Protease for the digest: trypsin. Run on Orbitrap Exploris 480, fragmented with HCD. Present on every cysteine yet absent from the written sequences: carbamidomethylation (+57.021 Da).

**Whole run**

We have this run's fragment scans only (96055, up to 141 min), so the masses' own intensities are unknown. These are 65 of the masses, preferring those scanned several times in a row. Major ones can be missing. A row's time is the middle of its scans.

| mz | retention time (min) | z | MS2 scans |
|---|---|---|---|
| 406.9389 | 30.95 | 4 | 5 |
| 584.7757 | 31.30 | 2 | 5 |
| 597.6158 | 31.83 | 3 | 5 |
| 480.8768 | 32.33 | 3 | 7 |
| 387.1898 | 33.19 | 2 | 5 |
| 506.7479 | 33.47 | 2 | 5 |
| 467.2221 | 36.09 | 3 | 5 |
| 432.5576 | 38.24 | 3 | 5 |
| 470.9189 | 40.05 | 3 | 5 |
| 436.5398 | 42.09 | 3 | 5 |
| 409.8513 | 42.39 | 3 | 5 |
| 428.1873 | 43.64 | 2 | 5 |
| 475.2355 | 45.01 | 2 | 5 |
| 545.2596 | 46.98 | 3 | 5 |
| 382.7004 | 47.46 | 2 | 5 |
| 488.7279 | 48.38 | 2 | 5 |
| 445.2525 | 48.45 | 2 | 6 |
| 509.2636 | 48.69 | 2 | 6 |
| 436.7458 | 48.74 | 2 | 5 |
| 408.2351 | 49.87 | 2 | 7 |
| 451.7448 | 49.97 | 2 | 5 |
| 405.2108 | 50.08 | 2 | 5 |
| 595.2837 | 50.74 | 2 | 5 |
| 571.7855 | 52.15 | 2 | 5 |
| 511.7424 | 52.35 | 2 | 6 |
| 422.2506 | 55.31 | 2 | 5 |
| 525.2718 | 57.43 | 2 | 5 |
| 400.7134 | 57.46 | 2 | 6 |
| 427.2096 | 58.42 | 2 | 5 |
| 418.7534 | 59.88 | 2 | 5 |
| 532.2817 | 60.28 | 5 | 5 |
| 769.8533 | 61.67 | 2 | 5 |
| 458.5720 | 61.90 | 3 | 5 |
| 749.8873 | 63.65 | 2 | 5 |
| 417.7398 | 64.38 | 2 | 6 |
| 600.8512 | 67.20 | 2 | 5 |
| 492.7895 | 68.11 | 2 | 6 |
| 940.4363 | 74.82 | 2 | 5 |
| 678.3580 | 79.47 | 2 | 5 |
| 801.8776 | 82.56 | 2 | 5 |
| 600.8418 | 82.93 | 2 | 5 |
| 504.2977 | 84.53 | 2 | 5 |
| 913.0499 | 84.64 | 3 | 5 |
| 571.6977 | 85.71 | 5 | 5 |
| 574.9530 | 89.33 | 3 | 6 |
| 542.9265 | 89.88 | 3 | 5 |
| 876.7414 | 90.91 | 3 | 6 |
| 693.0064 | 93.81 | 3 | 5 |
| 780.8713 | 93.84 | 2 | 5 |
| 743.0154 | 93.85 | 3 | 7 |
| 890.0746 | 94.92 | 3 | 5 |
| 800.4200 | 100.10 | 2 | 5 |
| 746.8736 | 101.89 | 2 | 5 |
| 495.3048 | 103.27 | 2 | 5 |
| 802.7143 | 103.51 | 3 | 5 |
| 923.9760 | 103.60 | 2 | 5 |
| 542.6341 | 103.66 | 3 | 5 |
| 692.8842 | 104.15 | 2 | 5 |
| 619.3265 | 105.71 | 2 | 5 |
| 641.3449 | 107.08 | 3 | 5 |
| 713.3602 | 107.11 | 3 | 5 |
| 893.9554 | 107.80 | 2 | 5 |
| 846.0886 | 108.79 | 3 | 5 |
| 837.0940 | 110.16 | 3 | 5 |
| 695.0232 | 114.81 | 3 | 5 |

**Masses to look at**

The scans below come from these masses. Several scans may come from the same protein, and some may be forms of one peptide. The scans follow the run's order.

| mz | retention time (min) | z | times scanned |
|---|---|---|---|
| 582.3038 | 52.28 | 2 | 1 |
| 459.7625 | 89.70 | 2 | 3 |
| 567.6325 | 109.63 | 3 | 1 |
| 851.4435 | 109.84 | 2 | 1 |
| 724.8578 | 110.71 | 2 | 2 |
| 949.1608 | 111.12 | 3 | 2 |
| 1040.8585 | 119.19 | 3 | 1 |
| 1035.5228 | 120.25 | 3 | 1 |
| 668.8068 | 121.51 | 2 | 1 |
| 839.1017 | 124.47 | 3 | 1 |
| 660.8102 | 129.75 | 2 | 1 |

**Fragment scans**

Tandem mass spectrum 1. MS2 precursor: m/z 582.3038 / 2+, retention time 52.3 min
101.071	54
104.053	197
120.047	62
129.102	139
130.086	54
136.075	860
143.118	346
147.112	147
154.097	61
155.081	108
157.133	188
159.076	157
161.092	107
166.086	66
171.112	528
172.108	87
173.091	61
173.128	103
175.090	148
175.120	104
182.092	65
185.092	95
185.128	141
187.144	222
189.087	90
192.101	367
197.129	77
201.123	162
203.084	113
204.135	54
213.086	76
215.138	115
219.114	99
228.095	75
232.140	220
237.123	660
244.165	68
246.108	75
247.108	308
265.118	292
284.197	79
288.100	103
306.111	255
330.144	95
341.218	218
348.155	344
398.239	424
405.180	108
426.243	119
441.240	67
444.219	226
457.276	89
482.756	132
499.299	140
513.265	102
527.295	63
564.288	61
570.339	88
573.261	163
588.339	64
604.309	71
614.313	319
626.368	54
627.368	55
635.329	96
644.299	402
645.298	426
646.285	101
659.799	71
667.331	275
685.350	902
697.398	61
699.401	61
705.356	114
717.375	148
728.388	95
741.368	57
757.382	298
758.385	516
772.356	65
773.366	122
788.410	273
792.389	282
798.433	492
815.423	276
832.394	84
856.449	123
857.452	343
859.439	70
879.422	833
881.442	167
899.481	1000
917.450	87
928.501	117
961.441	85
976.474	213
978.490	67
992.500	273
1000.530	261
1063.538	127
Top candidate: YTTLATDGPPK
How sure: very strong
Source protein: Conserved hypothetical exported protein (RL2599, Q1MG36, Rhizobium johnstonii)
Ion assignments: 899.481 is y9, 685.350 is y7, 136.075 is Y immonium, 237.123 is a2, 798.433 is y8, 398.239 is y4, 348.155 is b3-H2O, 614.313 is y6, 247.108 is b2-H2O, 265.118 is b2, 1000.530 is y10, 341.218 is y3, 147.112 is y1, 129.102 is y1-H2O, 513.265 is y5, 244.165 is y2, 441.240 is y9-H2O 2+, 130.086 is y1-NH3
Likely interfering peptide: GTM[Oxidation]VLAEPDGR, 2+, precursor 581.28. Ions: 159.076 is b2, 175.120 is y1, 232.140 is y2, 306.111 is b3, 405.180 is b4, 444.219 is y4, 573.261 is y5, 644.299 is y6, 757.382 is y7, 856.449 is y8

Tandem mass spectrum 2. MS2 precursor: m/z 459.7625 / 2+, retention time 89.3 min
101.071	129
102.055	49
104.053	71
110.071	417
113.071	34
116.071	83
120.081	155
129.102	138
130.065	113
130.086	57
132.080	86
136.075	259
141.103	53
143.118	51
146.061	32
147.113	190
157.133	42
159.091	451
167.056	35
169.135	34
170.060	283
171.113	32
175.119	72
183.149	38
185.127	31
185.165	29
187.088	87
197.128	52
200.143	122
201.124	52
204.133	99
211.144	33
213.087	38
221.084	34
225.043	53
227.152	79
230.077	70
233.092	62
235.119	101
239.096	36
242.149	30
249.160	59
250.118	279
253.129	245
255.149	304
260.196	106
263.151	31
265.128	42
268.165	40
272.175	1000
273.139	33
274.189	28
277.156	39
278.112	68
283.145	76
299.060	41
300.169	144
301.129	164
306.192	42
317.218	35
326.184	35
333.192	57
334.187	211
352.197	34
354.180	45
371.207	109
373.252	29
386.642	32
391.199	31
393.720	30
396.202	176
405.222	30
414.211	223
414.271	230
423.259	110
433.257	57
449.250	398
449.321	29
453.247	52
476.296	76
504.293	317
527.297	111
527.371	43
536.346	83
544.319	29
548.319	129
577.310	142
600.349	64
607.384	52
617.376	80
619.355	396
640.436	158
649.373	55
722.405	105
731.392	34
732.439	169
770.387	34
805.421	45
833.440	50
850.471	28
Top candidate: WIAVPVHP
How sure: very strong
Source protein: Conserved hypothetical exported protein (RL2599, Q1MG36, Rhizobium johnstonii)
Ion assignments: 272.175 is a2, 159.091 is W immonium, 110.071 is H immonium, 449.250 is y4, 619.355 is y6, 253.129 is y2, 334.187 is y3-H2O, 732.439 is y7, 300.169 is b2, 548.319 is y5, 371.207 is b3, 235.119 is y2-H2O, 116.071 is y1, 433.257 is internal VPVH, 268.165 is internal AVP, 352.197 is y3
Likely interfering peptide: HYILQDALYLK, 3+, precursor 459.59. Ions: 147.113 is y1, 260.196 is y2, 301.129 is b2, 414.211 is b3, 423.259 is y3, 527.297 is b4, 536.346 is y4, 607.384 is y5, 722.405 is y6

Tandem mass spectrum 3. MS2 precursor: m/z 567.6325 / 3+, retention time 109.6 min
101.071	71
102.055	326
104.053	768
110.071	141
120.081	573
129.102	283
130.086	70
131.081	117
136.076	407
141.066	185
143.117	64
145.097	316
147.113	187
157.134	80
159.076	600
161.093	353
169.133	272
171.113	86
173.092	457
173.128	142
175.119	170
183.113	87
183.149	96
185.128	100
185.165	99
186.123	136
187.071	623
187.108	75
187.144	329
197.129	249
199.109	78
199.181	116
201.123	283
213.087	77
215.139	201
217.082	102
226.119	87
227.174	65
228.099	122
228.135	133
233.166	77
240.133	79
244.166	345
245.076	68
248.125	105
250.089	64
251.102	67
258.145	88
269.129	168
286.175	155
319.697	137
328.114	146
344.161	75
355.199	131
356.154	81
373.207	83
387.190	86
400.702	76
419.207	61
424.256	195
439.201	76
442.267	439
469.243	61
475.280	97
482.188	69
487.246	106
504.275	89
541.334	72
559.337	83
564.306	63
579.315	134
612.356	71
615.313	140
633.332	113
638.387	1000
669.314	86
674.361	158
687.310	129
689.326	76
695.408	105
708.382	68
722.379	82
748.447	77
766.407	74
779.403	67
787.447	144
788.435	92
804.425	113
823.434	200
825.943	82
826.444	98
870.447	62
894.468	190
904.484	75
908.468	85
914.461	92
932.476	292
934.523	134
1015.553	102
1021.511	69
Top candidate: APYTLSLGEMPVPTPK
How sure: strong
Source protein: Conserved hypothetical exported protein (RL2599, Q1MG36, Rhizobium johnstonii)
Ion assignments: 638.387 is y6, 104.053 is M immonium, 442.267 is y4, 136.076 is Y immonium, 244.166 is y2, 102.055 is E immonium, 932.476 is b9, 129.102 is y1-H2O, 424.256 is y4-H2O, 147.113 is y1, 615.313 is b6-H2O, 319.697 is y6 2+, 633.332 is b6, 914.461 is b9-H2O, 258.145 is internal SLG, 387.190 is internal SLGE, 240.133 is internal SLG-H2O, 904.484 is a9, 541.334 is y5, 130.086 is y1-NH3, 469.243 is y9-H2O 2+

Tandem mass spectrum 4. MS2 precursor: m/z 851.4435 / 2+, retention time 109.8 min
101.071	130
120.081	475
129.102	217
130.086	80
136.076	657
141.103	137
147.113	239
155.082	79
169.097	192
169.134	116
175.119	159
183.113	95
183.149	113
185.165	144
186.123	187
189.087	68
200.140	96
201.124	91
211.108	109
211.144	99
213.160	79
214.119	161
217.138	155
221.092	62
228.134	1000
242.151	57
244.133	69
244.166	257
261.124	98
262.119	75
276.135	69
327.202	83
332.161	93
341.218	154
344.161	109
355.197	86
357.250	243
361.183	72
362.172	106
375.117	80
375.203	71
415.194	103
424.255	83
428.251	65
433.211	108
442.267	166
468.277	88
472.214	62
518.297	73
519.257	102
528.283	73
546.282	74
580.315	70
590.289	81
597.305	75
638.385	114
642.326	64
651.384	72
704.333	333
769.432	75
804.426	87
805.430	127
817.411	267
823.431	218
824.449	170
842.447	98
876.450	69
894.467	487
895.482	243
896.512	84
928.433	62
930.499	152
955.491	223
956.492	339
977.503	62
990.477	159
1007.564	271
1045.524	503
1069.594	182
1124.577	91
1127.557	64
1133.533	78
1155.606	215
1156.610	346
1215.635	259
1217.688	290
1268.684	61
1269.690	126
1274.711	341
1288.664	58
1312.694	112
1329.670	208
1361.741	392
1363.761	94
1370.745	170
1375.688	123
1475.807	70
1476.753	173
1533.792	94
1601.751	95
Top candidate: APYTLSLGEMPVPTPK picked at isotope +1
How sure: strong
Source protein: Conserved hypothetical exported protein (RL2599, Q1MG36, Rhizobium johnstonii)
Ion assignments: 136.076 is Y immonium, 1156.610 is y11 isotope, 956.492 is y9 isotope, 244.166 is y2, 147.113 is y1, 955.491 is y9, 129.102 is y1-H2O, 1155.606 is y11, 169.097 is b2, 442.267 is y4, 141.103 is a2, 1269.690 is y12 isotope, 638.385 is y6, 433.211 is b4, 415.194 is b4-H2O, 842.447 is p-NH3 2+, 332.161 is b3, 327.202 is y3-H2O, 424.255 is y4-H2O, 130.086 is y1-NH3, 769.432 is y7, 528.283 is b5-H2O, 1268.684 is y12

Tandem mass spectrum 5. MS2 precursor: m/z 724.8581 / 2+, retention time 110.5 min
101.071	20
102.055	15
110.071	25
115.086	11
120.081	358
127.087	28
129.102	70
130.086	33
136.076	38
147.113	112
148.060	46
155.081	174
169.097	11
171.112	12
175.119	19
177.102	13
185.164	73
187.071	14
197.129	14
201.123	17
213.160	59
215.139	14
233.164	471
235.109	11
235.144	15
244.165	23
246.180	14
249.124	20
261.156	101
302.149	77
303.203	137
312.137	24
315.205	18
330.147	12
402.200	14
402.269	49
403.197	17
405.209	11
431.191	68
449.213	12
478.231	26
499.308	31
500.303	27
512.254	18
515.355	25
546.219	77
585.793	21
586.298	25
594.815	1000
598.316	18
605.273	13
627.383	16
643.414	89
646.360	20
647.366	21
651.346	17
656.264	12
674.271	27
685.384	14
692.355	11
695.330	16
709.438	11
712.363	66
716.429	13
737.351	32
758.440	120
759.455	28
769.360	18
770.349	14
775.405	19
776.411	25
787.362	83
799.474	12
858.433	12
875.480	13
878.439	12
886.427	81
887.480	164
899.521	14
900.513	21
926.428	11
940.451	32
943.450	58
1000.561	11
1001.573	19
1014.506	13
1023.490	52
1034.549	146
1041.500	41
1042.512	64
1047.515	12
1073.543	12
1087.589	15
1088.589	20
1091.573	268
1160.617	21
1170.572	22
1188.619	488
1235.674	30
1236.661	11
Top candidate: KDASPVNPMTFLE
How sure: strong
Source protein: Peptidase (RL2052, Q1MHL9, Rhizobium johnstonii)
Ion assignments: 120.081 is F immonium, 712.363 is b7, 1023.490 is b10-H2O, 148.060 is y1, 1041.500 is b10, 737.351 is y6, 940.451 is b9, 598.316 is b6, 512.254 is b10-H2O 2+, 695.330 is b7-NH3, 102.055 is E immonium, 402.200 is b4, 1047.515 is y9, 405.209 is b8 2+
Likely interfering peptide: FIPGFEDQLVGVK, 2+, precursor 724.89. Ions: 147.113 is y1, 246.180 is y2, 261.156 is b2, 303.203 is y3, 402.269 is y4, 515.355 is y5, 643.414 is y6, 758.440 is y7, 887.480 is y8, 1034.549 is y9, 1091.573 is y10, 1188.619 is y11

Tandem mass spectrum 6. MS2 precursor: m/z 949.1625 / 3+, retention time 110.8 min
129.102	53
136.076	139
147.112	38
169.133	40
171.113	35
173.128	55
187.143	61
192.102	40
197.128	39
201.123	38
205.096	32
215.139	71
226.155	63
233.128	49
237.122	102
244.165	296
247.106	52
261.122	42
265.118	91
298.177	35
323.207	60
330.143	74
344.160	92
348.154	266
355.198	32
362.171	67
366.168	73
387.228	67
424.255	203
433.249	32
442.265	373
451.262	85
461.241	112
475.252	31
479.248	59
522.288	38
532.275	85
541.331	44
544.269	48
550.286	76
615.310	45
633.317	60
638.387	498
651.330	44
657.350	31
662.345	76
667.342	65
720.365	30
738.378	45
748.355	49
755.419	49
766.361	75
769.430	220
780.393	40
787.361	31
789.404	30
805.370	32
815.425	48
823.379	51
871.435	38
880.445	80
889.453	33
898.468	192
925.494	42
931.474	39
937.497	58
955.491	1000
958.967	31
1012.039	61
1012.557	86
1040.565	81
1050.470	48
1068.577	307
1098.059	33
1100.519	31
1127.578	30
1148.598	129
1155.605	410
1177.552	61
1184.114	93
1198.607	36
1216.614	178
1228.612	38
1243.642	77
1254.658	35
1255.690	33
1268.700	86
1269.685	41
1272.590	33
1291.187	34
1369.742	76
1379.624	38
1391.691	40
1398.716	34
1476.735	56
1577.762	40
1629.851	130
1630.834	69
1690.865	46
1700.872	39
Relative to scan 3, this peptide measures about 1144.59 Da heavier. Recurring here: scan 3's y1, y2, y4, y5 and y6.
Top candidate: YTTLATDGPPKAPYTLSLGEMPVPTPK
How sure: very strong
Source protein: Conserved hypothetical exported protein (RL2599, Q1MG36, Rhizobium johnstonii)
Ion assignments: 955.491 is y9, 638.387 is y6, 1155.605 is y11, 442.265 is y4, 1068.577 is y10, 244.165 is y2, 348.154 is b3-H2O, 769.430 is y7, 424.255 is y4-H2O, 898.468 is y8, 1216.614 is b12, 136.076 is Y immonium, 1629.851 is y15, 1148.598 is y22 2+, 461.241 is b4-H2O, 237.122 is a2, 1184.114 is y23 2+, 344.160 is internal PYT-H2O, 265.118 is b2, 1268.700 is y12, 532.275 is b5-H2O, 1040.565 is y20 2+, 880.445 is y8-H2O, 550.286 is b5, 1369.742 is y13, 766.361 is b7, 366.168 is b3, 215.139 is internal TL, 362.171 is internal PYT, 226.155 is y2-H2O, 1012.039 is y19 2+, 187.143 is internal TL-CO, 323.207 is internal PPK, 633.317 is b6-H2O, 479.248 is b4, 1476.735 is b14, 173.128 is internal LS-CO, 129.102 is y1-H2O, 247.106 is b2-H2O, 823.379 is b8, 233.128 is internal PY-CO, 748.355 is b7-H2O, 815.425 is y15 2+, 1690.865 is b16, 651.330 is b6, 541.331 is y5, 261.122 is internal PY, 780.393 is b15-H2O 2+, 169.133 is internal PV-CO, 1577.762 is b15, 197.128 is internal PV, 1700.872 is y16, 522.288 is a5, 147.112 is y1, 201.123 is internal LS, 1198.607 is b12-H2O, 298.177 is internal VPT, 171.113 is internal LG, 1291.187 is y25 2+, 889.453 is b17 2+, 1098.059 is y21 2+, 805.370 is b8-H2O, 475.252 is internal PYTL, 657.350 is b13 2+, 1127.578 is b11-H2O, 789.404 is b15 2+

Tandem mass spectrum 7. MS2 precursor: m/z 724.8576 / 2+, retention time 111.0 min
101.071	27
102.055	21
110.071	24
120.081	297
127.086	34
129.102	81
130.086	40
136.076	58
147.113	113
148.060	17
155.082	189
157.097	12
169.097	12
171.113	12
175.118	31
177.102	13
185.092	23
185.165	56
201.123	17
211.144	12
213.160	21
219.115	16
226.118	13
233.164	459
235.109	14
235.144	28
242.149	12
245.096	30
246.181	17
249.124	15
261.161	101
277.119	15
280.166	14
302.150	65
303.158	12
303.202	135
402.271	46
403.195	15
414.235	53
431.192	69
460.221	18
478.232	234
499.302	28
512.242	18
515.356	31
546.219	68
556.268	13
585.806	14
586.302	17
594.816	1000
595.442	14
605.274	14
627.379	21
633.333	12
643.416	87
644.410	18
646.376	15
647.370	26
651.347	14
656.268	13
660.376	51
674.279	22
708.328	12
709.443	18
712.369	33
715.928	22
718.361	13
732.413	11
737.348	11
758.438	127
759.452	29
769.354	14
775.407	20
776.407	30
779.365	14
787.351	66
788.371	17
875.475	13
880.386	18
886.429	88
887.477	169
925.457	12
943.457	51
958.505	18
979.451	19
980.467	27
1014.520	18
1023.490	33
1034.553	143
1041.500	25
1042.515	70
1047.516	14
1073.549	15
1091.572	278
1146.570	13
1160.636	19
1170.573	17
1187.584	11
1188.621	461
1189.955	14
Same precursor as scan 5 and at about the same time. Recurring here: that scan's b7, b10, y1, y6 and y9.
Top candidate: KDASPVNPMTFLE
How sure: strong
Source protein: Peptidase (RL2052, Q1MHL9, Rhizobium johnstonii)
Ion assignments: 120.081 is F immonium, 1023.490 is b10-H2O, 712.369 is b7, 1041.500 is b10, 102.055 is E immonium, 512.242 is b10-H2O 2+, 148.060 is y1, 1170.573 is b11-H2O, 1047.516 is y9, 226.118 is b2-H2O, 1187.584 is y11-H2O, 737.348 is y6
Likely interfering peptide: FIPGFEDQLVGVK, 2+, precursor 724.89. Ions: 147.113 is y1, 246.181 is y2, 261.161 is b2, 303.202 is y3, 402.271 is y4, 515.356 is y5, 643.416 is y6, 758.438 is y7, 887.477 is y8, 1034.553 is y9, 1091.572 is y10, 1188.621 is y11

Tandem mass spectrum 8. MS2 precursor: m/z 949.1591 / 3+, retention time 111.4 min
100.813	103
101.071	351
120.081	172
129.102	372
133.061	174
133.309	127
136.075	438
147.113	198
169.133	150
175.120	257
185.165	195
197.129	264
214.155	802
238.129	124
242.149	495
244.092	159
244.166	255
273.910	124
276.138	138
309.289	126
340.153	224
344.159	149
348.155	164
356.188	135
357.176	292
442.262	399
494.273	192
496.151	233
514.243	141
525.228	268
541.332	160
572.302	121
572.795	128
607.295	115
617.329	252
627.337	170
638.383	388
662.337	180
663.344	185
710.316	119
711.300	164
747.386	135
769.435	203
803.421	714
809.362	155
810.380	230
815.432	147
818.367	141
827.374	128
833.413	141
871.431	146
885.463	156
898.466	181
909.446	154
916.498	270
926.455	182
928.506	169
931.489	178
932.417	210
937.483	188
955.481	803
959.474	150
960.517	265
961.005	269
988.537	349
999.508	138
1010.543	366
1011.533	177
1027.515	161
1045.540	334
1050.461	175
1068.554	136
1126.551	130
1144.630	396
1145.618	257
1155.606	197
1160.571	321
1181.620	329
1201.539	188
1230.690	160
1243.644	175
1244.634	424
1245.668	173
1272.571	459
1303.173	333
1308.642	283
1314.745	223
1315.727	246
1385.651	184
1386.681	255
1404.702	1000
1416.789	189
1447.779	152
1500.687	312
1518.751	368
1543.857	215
The same precursor as scan 6. Recurring here: that scan's y4, y5, y6, y7, y8, y9, y11 and y15 2+.
Top candidate: YTTLATDGPPKAPYTLSLGEMPVPTPK
How sure: strong
Source protein: Conserved hypothetical exported protein (RL2599, Q1MG36, Rhizobium johnstonii)
Ion assignments: 955.481 is y9, 136.075 is Y immonium, 442.262 is y4, 638.383 is y6, 129.102 is y1-H2O, 244.166 is y2, 769.435 is y7, 147.113 is y1, 1155.606 is y11, 937.483 is y9-H2O, 898.466 is y8, 348.155 is b3-H2O, 541.332 is y5, 815.432 is y15 2+

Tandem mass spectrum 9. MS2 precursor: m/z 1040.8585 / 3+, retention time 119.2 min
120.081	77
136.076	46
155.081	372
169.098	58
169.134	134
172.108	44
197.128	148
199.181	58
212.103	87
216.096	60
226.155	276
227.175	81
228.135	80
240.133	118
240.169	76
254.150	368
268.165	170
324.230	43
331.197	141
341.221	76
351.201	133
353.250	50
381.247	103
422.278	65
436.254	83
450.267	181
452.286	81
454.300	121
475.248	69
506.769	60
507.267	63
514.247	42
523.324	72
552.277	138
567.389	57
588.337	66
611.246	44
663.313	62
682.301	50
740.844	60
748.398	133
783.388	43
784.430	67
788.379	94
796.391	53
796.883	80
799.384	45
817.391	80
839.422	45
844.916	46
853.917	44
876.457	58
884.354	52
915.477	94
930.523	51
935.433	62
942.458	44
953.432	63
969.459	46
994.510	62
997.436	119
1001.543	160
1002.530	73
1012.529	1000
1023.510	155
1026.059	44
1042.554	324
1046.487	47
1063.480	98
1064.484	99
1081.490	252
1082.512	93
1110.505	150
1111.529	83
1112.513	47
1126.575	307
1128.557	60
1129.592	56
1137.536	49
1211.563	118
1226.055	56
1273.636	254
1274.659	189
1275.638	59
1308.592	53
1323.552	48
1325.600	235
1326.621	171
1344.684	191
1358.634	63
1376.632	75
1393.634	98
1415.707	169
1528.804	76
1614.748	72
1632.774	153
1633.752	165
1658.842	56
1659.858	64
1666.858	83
Top candidate: SQM[Oxidation]DKYDLLTNPGLIAAFNPPTELGSPSK
How sure: very strong
Source protein: Conserved hypothetical exported protein (RL2599, Q1MG36, Rhizobium johnstonii)
Ion assignments: 1012.529 is y10, 1126.575 is y11, 1273.636 is y12, 1325.600 is b11, 1344.684 is y13, 268.165 is internal PGL, 1415.707 is y14, 1110.505 is b9, 331.197 is y3, 997.436 is b8, 1211.563 is b10, 381.247 is internal PGLI, 915.477 is y9, 788.379 is b14-NH3 2+, 1082.512 is a9, 452.286 is internal PGLIA, 796.883 is b14 2+, 120.081 is F immonium, 1528.804 is y15, 523.324 is internal PGLIAA, 475.248 is y5, 588.337 is y6, 507.267 is y10 2+ isotope, 663.313 is b11 2+, 994.510 is y10-H2O, 506.769 is y10 2+, 216.096 is b2, 1308.592 is b11-NH3, 884.354 is b7, 1046.487 is b19-NH3 2+, 136.076 is Y immonium, 844.916 is b15-NH3 2+

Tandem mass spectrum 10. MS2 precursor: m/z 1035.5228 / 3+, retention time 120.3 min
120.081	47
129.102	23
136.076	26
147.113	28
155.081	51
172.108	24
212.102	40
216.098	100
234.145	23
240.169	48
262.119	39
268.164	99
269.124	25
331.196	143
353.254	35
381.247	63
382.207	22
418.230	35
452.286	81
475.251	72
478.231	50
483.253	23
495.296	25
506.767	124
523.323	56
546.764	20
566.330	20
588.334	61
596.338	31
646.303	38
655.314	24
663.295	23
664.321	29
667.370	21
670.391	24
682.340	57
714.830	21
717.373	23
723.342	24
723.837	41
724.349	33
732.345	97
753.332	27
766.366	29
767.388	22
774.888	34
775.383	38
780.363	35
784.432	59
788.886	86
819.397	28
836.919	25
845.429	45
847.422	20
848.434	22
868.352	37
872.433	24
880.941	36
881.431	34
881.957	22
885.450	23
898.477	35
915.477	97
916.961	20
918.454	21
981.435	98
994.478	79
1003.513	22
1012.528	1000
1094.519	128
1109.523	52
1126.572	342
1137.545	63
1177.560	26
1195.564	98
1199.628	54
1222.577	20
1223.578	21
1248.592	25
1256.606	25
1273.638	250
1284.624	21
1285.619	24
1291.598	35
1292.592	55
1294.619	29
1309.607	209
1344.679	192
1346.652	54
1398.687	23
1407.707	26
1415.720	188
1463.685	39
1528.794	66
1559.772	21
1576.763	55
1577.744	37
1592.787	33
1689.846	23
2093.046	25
Compared with scan 9, the neutral mass is about 16.01 Da lighter. Shared peaks include scan 9's y9, y10, y10 2+, y11, y12, y13, y14 and y15. Shifted by that mass: that scan's b7 to 868.352, b8 to 981.435, b9 to 1094.519, b10 to 1195.564, b11 to 1309.607.
Top candidate: SQMDKYDLLTNPGLIAAFNPPTELGSPSK
How sure: very strong
Source protein: Conserved hypothetical exported protein (RL2599, Q1MG36, Rhizobium johnstonii)
Ion assignments: 1012.528 is y10, 1126.572 is y11, 1273.638 is y12, 1309.607 is b11, 1344.679 is y13, 1415.720 is y14, 331.196 is y3, 1094.519 is b9, 506.767 is y10 2+, 216.098 is b2, 268.164 is internal PGL, 1195.564 is b10, 981.435 is b8, 732.345 is b13 2+, 915.477 is y9, 788.886 is b14 2+, 452.286 is internal PGLIA, 475.251 is y5, 1528.794 is y15, 381.247 is internal PGLI, 588.334 is y6, 523.323 is internal PGLIAA, 1292.592 is b11-NH3, 1576.763 is b14, 155.081 is internal PG, 120.081 is F immonium, 845.429 is b15 2+, 723.837 is b13-NH3 2+, 212.102 is internal NP, 262.119 is internal FN, 1463.685 is b13, 646.303 is b11-H2O 2+, 868.352 is b7, 880.941 is b16 2+, 898.477 is y18 2+, 1291.598 is b11-H2O, 418.230 is y4, 664.321 is y13-NH3 2+, 147.113 is y1, 1177.560 is b10-H2O, 136.076 is Y immonium, 836.919 is b15-NH3 2+, 269.124 is internal NPG, 2093.046 is b19, 1256.606 is y12-NH3, 655.314 is b11 2+, 723.342 is b13-H2O 2+, 872.433 is b16-NH3 2+, 1398.687 is y14-NH3, 129.102 is y1-H2O, 234.145 is y2, 717.373 is y7, 1689.846 is b15, 382.207 is internal NPGL

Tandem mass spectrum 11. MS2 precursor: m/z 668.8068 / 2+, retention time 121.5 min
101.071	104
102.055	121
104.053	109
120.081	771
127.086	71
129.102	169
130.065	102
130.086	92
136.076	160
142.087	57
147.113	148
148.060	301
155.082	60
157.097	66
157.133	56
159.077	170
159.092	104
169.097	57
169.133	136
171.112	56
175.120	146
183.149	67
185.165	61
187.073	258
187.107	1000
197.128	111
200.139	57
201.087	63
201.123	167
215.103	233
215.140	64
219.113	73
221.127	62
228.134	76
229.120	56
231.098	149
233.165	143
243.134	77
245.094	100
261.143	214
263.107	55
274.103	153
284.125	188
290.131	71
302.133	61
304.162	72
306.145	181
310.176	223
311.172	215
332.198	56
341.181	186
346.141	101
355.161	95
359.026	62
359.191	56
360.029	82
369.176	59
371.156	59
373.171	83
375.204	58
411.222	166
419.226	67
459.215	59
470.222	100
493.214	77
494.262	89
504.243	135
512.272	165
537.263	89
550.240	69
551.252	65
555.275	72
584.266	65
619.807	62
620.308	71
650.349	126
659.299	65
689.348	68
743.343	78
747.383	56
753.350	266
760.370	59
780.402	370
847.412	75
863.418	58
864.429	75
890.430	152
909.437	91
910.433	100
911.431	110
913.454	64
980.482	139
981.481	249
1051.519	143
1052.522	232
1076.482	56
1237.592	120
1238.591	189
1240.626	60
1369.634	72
Top candidate: DASPVNPM[Oxidation]TFLE
How sure: very strong
Source protein: Peptidase (RL2052, Q1MHL9, Rhizobium johnstonii)
Ion assignments: 120.081 is F immonium, 148.060 is y1, 753.350 is y6, 187.073 is b2, 311.172 is internal PVN, 261.143 is y2, 159.077 is a2, 274.103 is b3, 102.055 is E immonium, 104.053 is M immonium, 346.141 is internal PM[Oxidation]T, 470.222 is b5, 493.214 is internal PM[Oxidation]TF, 243.134 is y2-H2O, 689.348 is y6-CH4SO, 584.266 is b6, 371.156 is b4, 1076.482 is b10
Likely interfering peptide: DVSAFLMWAAEPHLEER, 3+, precursor 667.65. Ions: 175.120 is y1, 215.103 is b2, 302.133 is b3, 304.162 is y2, 373.171 is b4, 780.402 is y6, 909.437 is y7, 980.482 is y8, 1051.519 is y9, 1237.592 is y10

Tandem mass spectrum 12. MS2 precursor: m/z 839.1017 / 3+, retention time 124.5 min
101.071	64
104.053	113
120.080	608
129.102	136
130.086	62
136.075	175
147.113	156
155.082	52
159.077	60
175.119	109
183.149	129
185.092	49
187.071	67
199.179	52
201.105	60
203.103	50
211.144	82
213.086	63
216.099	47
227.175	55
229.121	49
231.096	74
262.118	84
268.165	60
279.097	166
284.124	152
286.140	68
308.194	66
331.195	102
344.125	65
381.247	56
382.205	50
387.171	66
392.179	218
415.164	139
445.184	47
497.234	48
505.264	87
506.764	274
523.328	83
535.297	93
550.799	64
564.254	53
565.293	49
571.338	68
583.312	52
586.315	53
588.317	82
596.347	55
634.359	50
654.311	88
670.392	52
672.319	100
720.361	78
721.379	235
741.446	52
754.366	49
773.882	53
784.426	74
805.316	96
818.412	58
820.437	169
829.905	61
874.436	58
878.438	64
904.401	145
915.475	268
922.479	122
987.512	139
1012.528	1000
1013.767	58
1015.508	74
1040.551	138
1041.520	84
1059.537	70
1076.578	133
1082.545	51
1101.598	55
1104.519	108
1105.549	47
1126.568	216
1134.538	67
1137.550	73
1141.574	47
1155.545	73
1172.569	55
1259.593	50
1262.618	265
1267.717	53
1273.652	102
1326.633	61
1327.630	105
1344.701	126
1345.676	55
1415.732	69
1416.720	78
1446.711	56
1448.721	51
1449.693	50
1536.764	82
Relative to scan 10, the neutral mass is about 589.26 Da lighter. Shared peaks include that scan's y3, y9, y10, y10 2+, y11, y12, y13 and y14. Shifted by that mass: scan 10's b8 to 392.179 (b3 here), b9 to 505.264 (b4 here), b13 to 874.436 (b8 here), b14 to 987.512 (b9 here).
Top candidate: YDLLTNPGLIAAFNPPTELGSPSK
How sure: strong
Source protein: Conserved hypothetical exported protein (RL2599, Q1MG36, Rhizobium johnstonii)
Ion assignments: 1012.528 is y10, 120.080 is F immonium, 506.764 is y10 2+, 915.475 is y9, 392.179 is b3, 1126.568 is y11, 136.075 is Y immonium, 279.097 is b2, 147.113 is y1, 987.512 is b9, 129.102 is y1-H2O, 1344.701 is y13, 1327.630 is y13-NH3, 331.195 is y3, 1273.652 is y12, 505.264 is b4, 262.118 is internal FN, 720.361 is b6, 1415.732 is y14, 130.086 is y1-NH3, 201.105 is y4-NH3 2+, 268.165 is internal PGL, 818.412 is y8, 874.436 is b8, 381.247 is internal PGLI, 227.175 is internal LL, 155.082 is internal PG, 199.179 is internal LL-CO, 382.205 is internal NPGL, 229.121 is y5-H2O 2+, 185.092 is internal SP, 216.099 is internal TN
Likely interfering peptide: TEVGVDAPPLPIGNDGYVWFNVR, 3+, precursor 839.09. Ions: 175.119 is y1, 231.096 is b2, 535.297 is y4, 672.319 is b7, 721.379 is y5, 1536.764 is y13

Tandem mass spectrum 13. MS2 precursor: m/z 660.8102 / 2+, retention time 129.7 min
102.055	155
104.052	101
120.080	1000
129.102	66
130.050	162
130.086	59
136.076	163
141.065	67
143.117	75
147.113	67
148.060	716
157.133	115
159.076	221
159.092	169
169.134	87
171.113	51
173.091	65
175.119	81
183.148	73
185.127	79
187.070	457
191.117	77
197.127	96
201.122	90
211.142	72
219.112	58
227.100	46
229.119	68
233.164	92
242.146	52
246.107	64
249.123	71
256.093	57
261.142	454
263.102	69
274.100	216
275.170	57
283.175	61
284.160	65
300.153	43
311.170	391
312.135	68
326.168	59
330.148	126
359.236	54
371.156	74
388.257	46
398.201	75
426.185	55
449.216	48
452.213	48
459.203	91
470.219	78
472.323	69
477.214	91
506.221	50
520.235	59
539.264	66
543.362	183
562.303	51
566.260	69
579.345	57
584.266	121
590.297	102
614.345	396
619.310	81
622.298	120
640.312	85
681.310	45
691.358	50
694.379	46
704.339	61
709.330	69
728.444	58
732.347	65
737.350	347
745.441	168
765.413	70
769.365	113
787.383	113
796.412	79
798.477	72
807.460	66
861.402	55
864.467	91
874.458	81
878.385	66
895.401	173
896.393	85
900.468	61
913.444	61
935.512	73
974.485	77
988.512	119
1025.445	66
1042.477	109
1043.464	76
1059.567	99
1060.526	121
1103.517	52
Compared with scan 11, the neutral mass is about 15.99 Da lighter. Recurring here: scan 11's b2, b3, b4, b5, b6, y1 and y2. Moved by the same mass: that scan's y6 to 737.350.
Top candidate: DASPVNPMTFLE
How sure: very strong
Source protein: Peptidase (RL2052, Q1MHL9, Rhizobium johnstonii)
Ion assignments: 120.080 is F immonium, 148.060 is y1, 187.070 is b2, 261.142 is y2, 311.170 is internal PVN, 737.350 is y6, 159.076 is a2, 274.100 is b3, 895.401 is b9-H2O, 130.050 is y1-H2O, 102.055 is E immonium, 330.148 is internal PMT, 584.266 is b6, 622.298 is y5-H2O, 1042.477 is b10-H2O, 590.297 is internal PMTFL, 104.052 is M immonium, 197.127 is internal PV, 477.214 is internal PMTF, 169.134 is internal PV-CO, 640.312 is y5, 896.393 is b9-NH3, 470.219 is b5, 1043.464 is b10-NH3, 398.201 is internal SPVN, 371.156 is b4, 249.123 is internal TF, 566.260 is b6-H2O, 312.135 is internal PMT-H2O, 539.264 is internal PVNPM, 284.160 is internal SPV, 246.107 is a3, 256.093 is b3-H2O, 452.213 is b5-H2O, 681.310 is b7
Likely interfering peptide: LDPLPSLAIANEMAAIALR, 3+, precursor 660.37. Ions: 175.119 is y1, 229.119 is b2, 326.168 is b3, 359.236 is y3, 472.323 is y4, 543.362 is y5, 807.460 is b8

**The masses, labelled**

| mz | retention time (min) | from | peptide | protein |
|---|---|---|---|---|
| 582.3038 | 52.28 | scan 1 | YTTLATDGPPK | Conserved hypothetical exported protein (Q1MG36) |
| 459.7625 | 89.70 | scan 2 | WIAVPVHP | Conserved hypothetical exported protein (Q1MG36) |
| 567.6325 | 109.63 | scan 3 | APYTLSLGEMPVPTPK | Conserved hypothetical exported protein (Q1MG36) |
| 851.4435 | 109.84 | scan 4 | APYTLSLGEMPVPTPK picked at isotope +1 | Conserved hypothetical exported protein (Q1MG36) |
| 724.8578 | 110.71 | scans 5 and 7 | KDASPVNPMTFLE | Peptidase (Q1MHL9) |
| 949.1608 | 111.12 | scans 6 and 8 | YTTLATDGPPKAPYTLSLGEMPVPTPK | Conserved hypothetical exported protein (Q1MG36) |
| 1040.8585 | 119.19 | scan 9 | SQM[Oxidation]DKYDLLTNPGLIAAFNPPTELGSPSK | Conserved hypothetical exported protein (Q1MG36) |
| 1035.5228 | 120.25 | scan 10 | SQMDKYDLLTNPGLIAAFNPPTELGSPSK | Conserved hypothetical exported protein (Q1MG36) |
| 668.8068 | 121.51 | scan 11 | DASPVNPM[Oxidation]TFLE | Peptidase (Q1MHL9) |
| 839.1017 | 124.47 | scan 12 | YDLLTNPGLIAAFNPPTELGSPSK | Conserved hypothetical exported protein (Q1MG36) |
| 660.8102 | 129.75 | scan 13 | DASPVNPMTFLE | Peptidase (Q1MHL9) |

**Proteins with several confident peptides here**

- Scans 1, 2, 3, 4, 6, 8, 9, 10 and 12: 6 peptides of Conserved hypothetical exported protein (RL2599, Q1MG36, Rhizobium johnstonii). These scans cover residues 100-128, 132-158 and 234-241 of its 241 residues.
- Scans 5, 7, 11 and 13: 2 peptides of Peptidase (RL2052, Q1MHL9, Rhizobium johnstonii). These scans cover residues 530-542 of its 542 residues.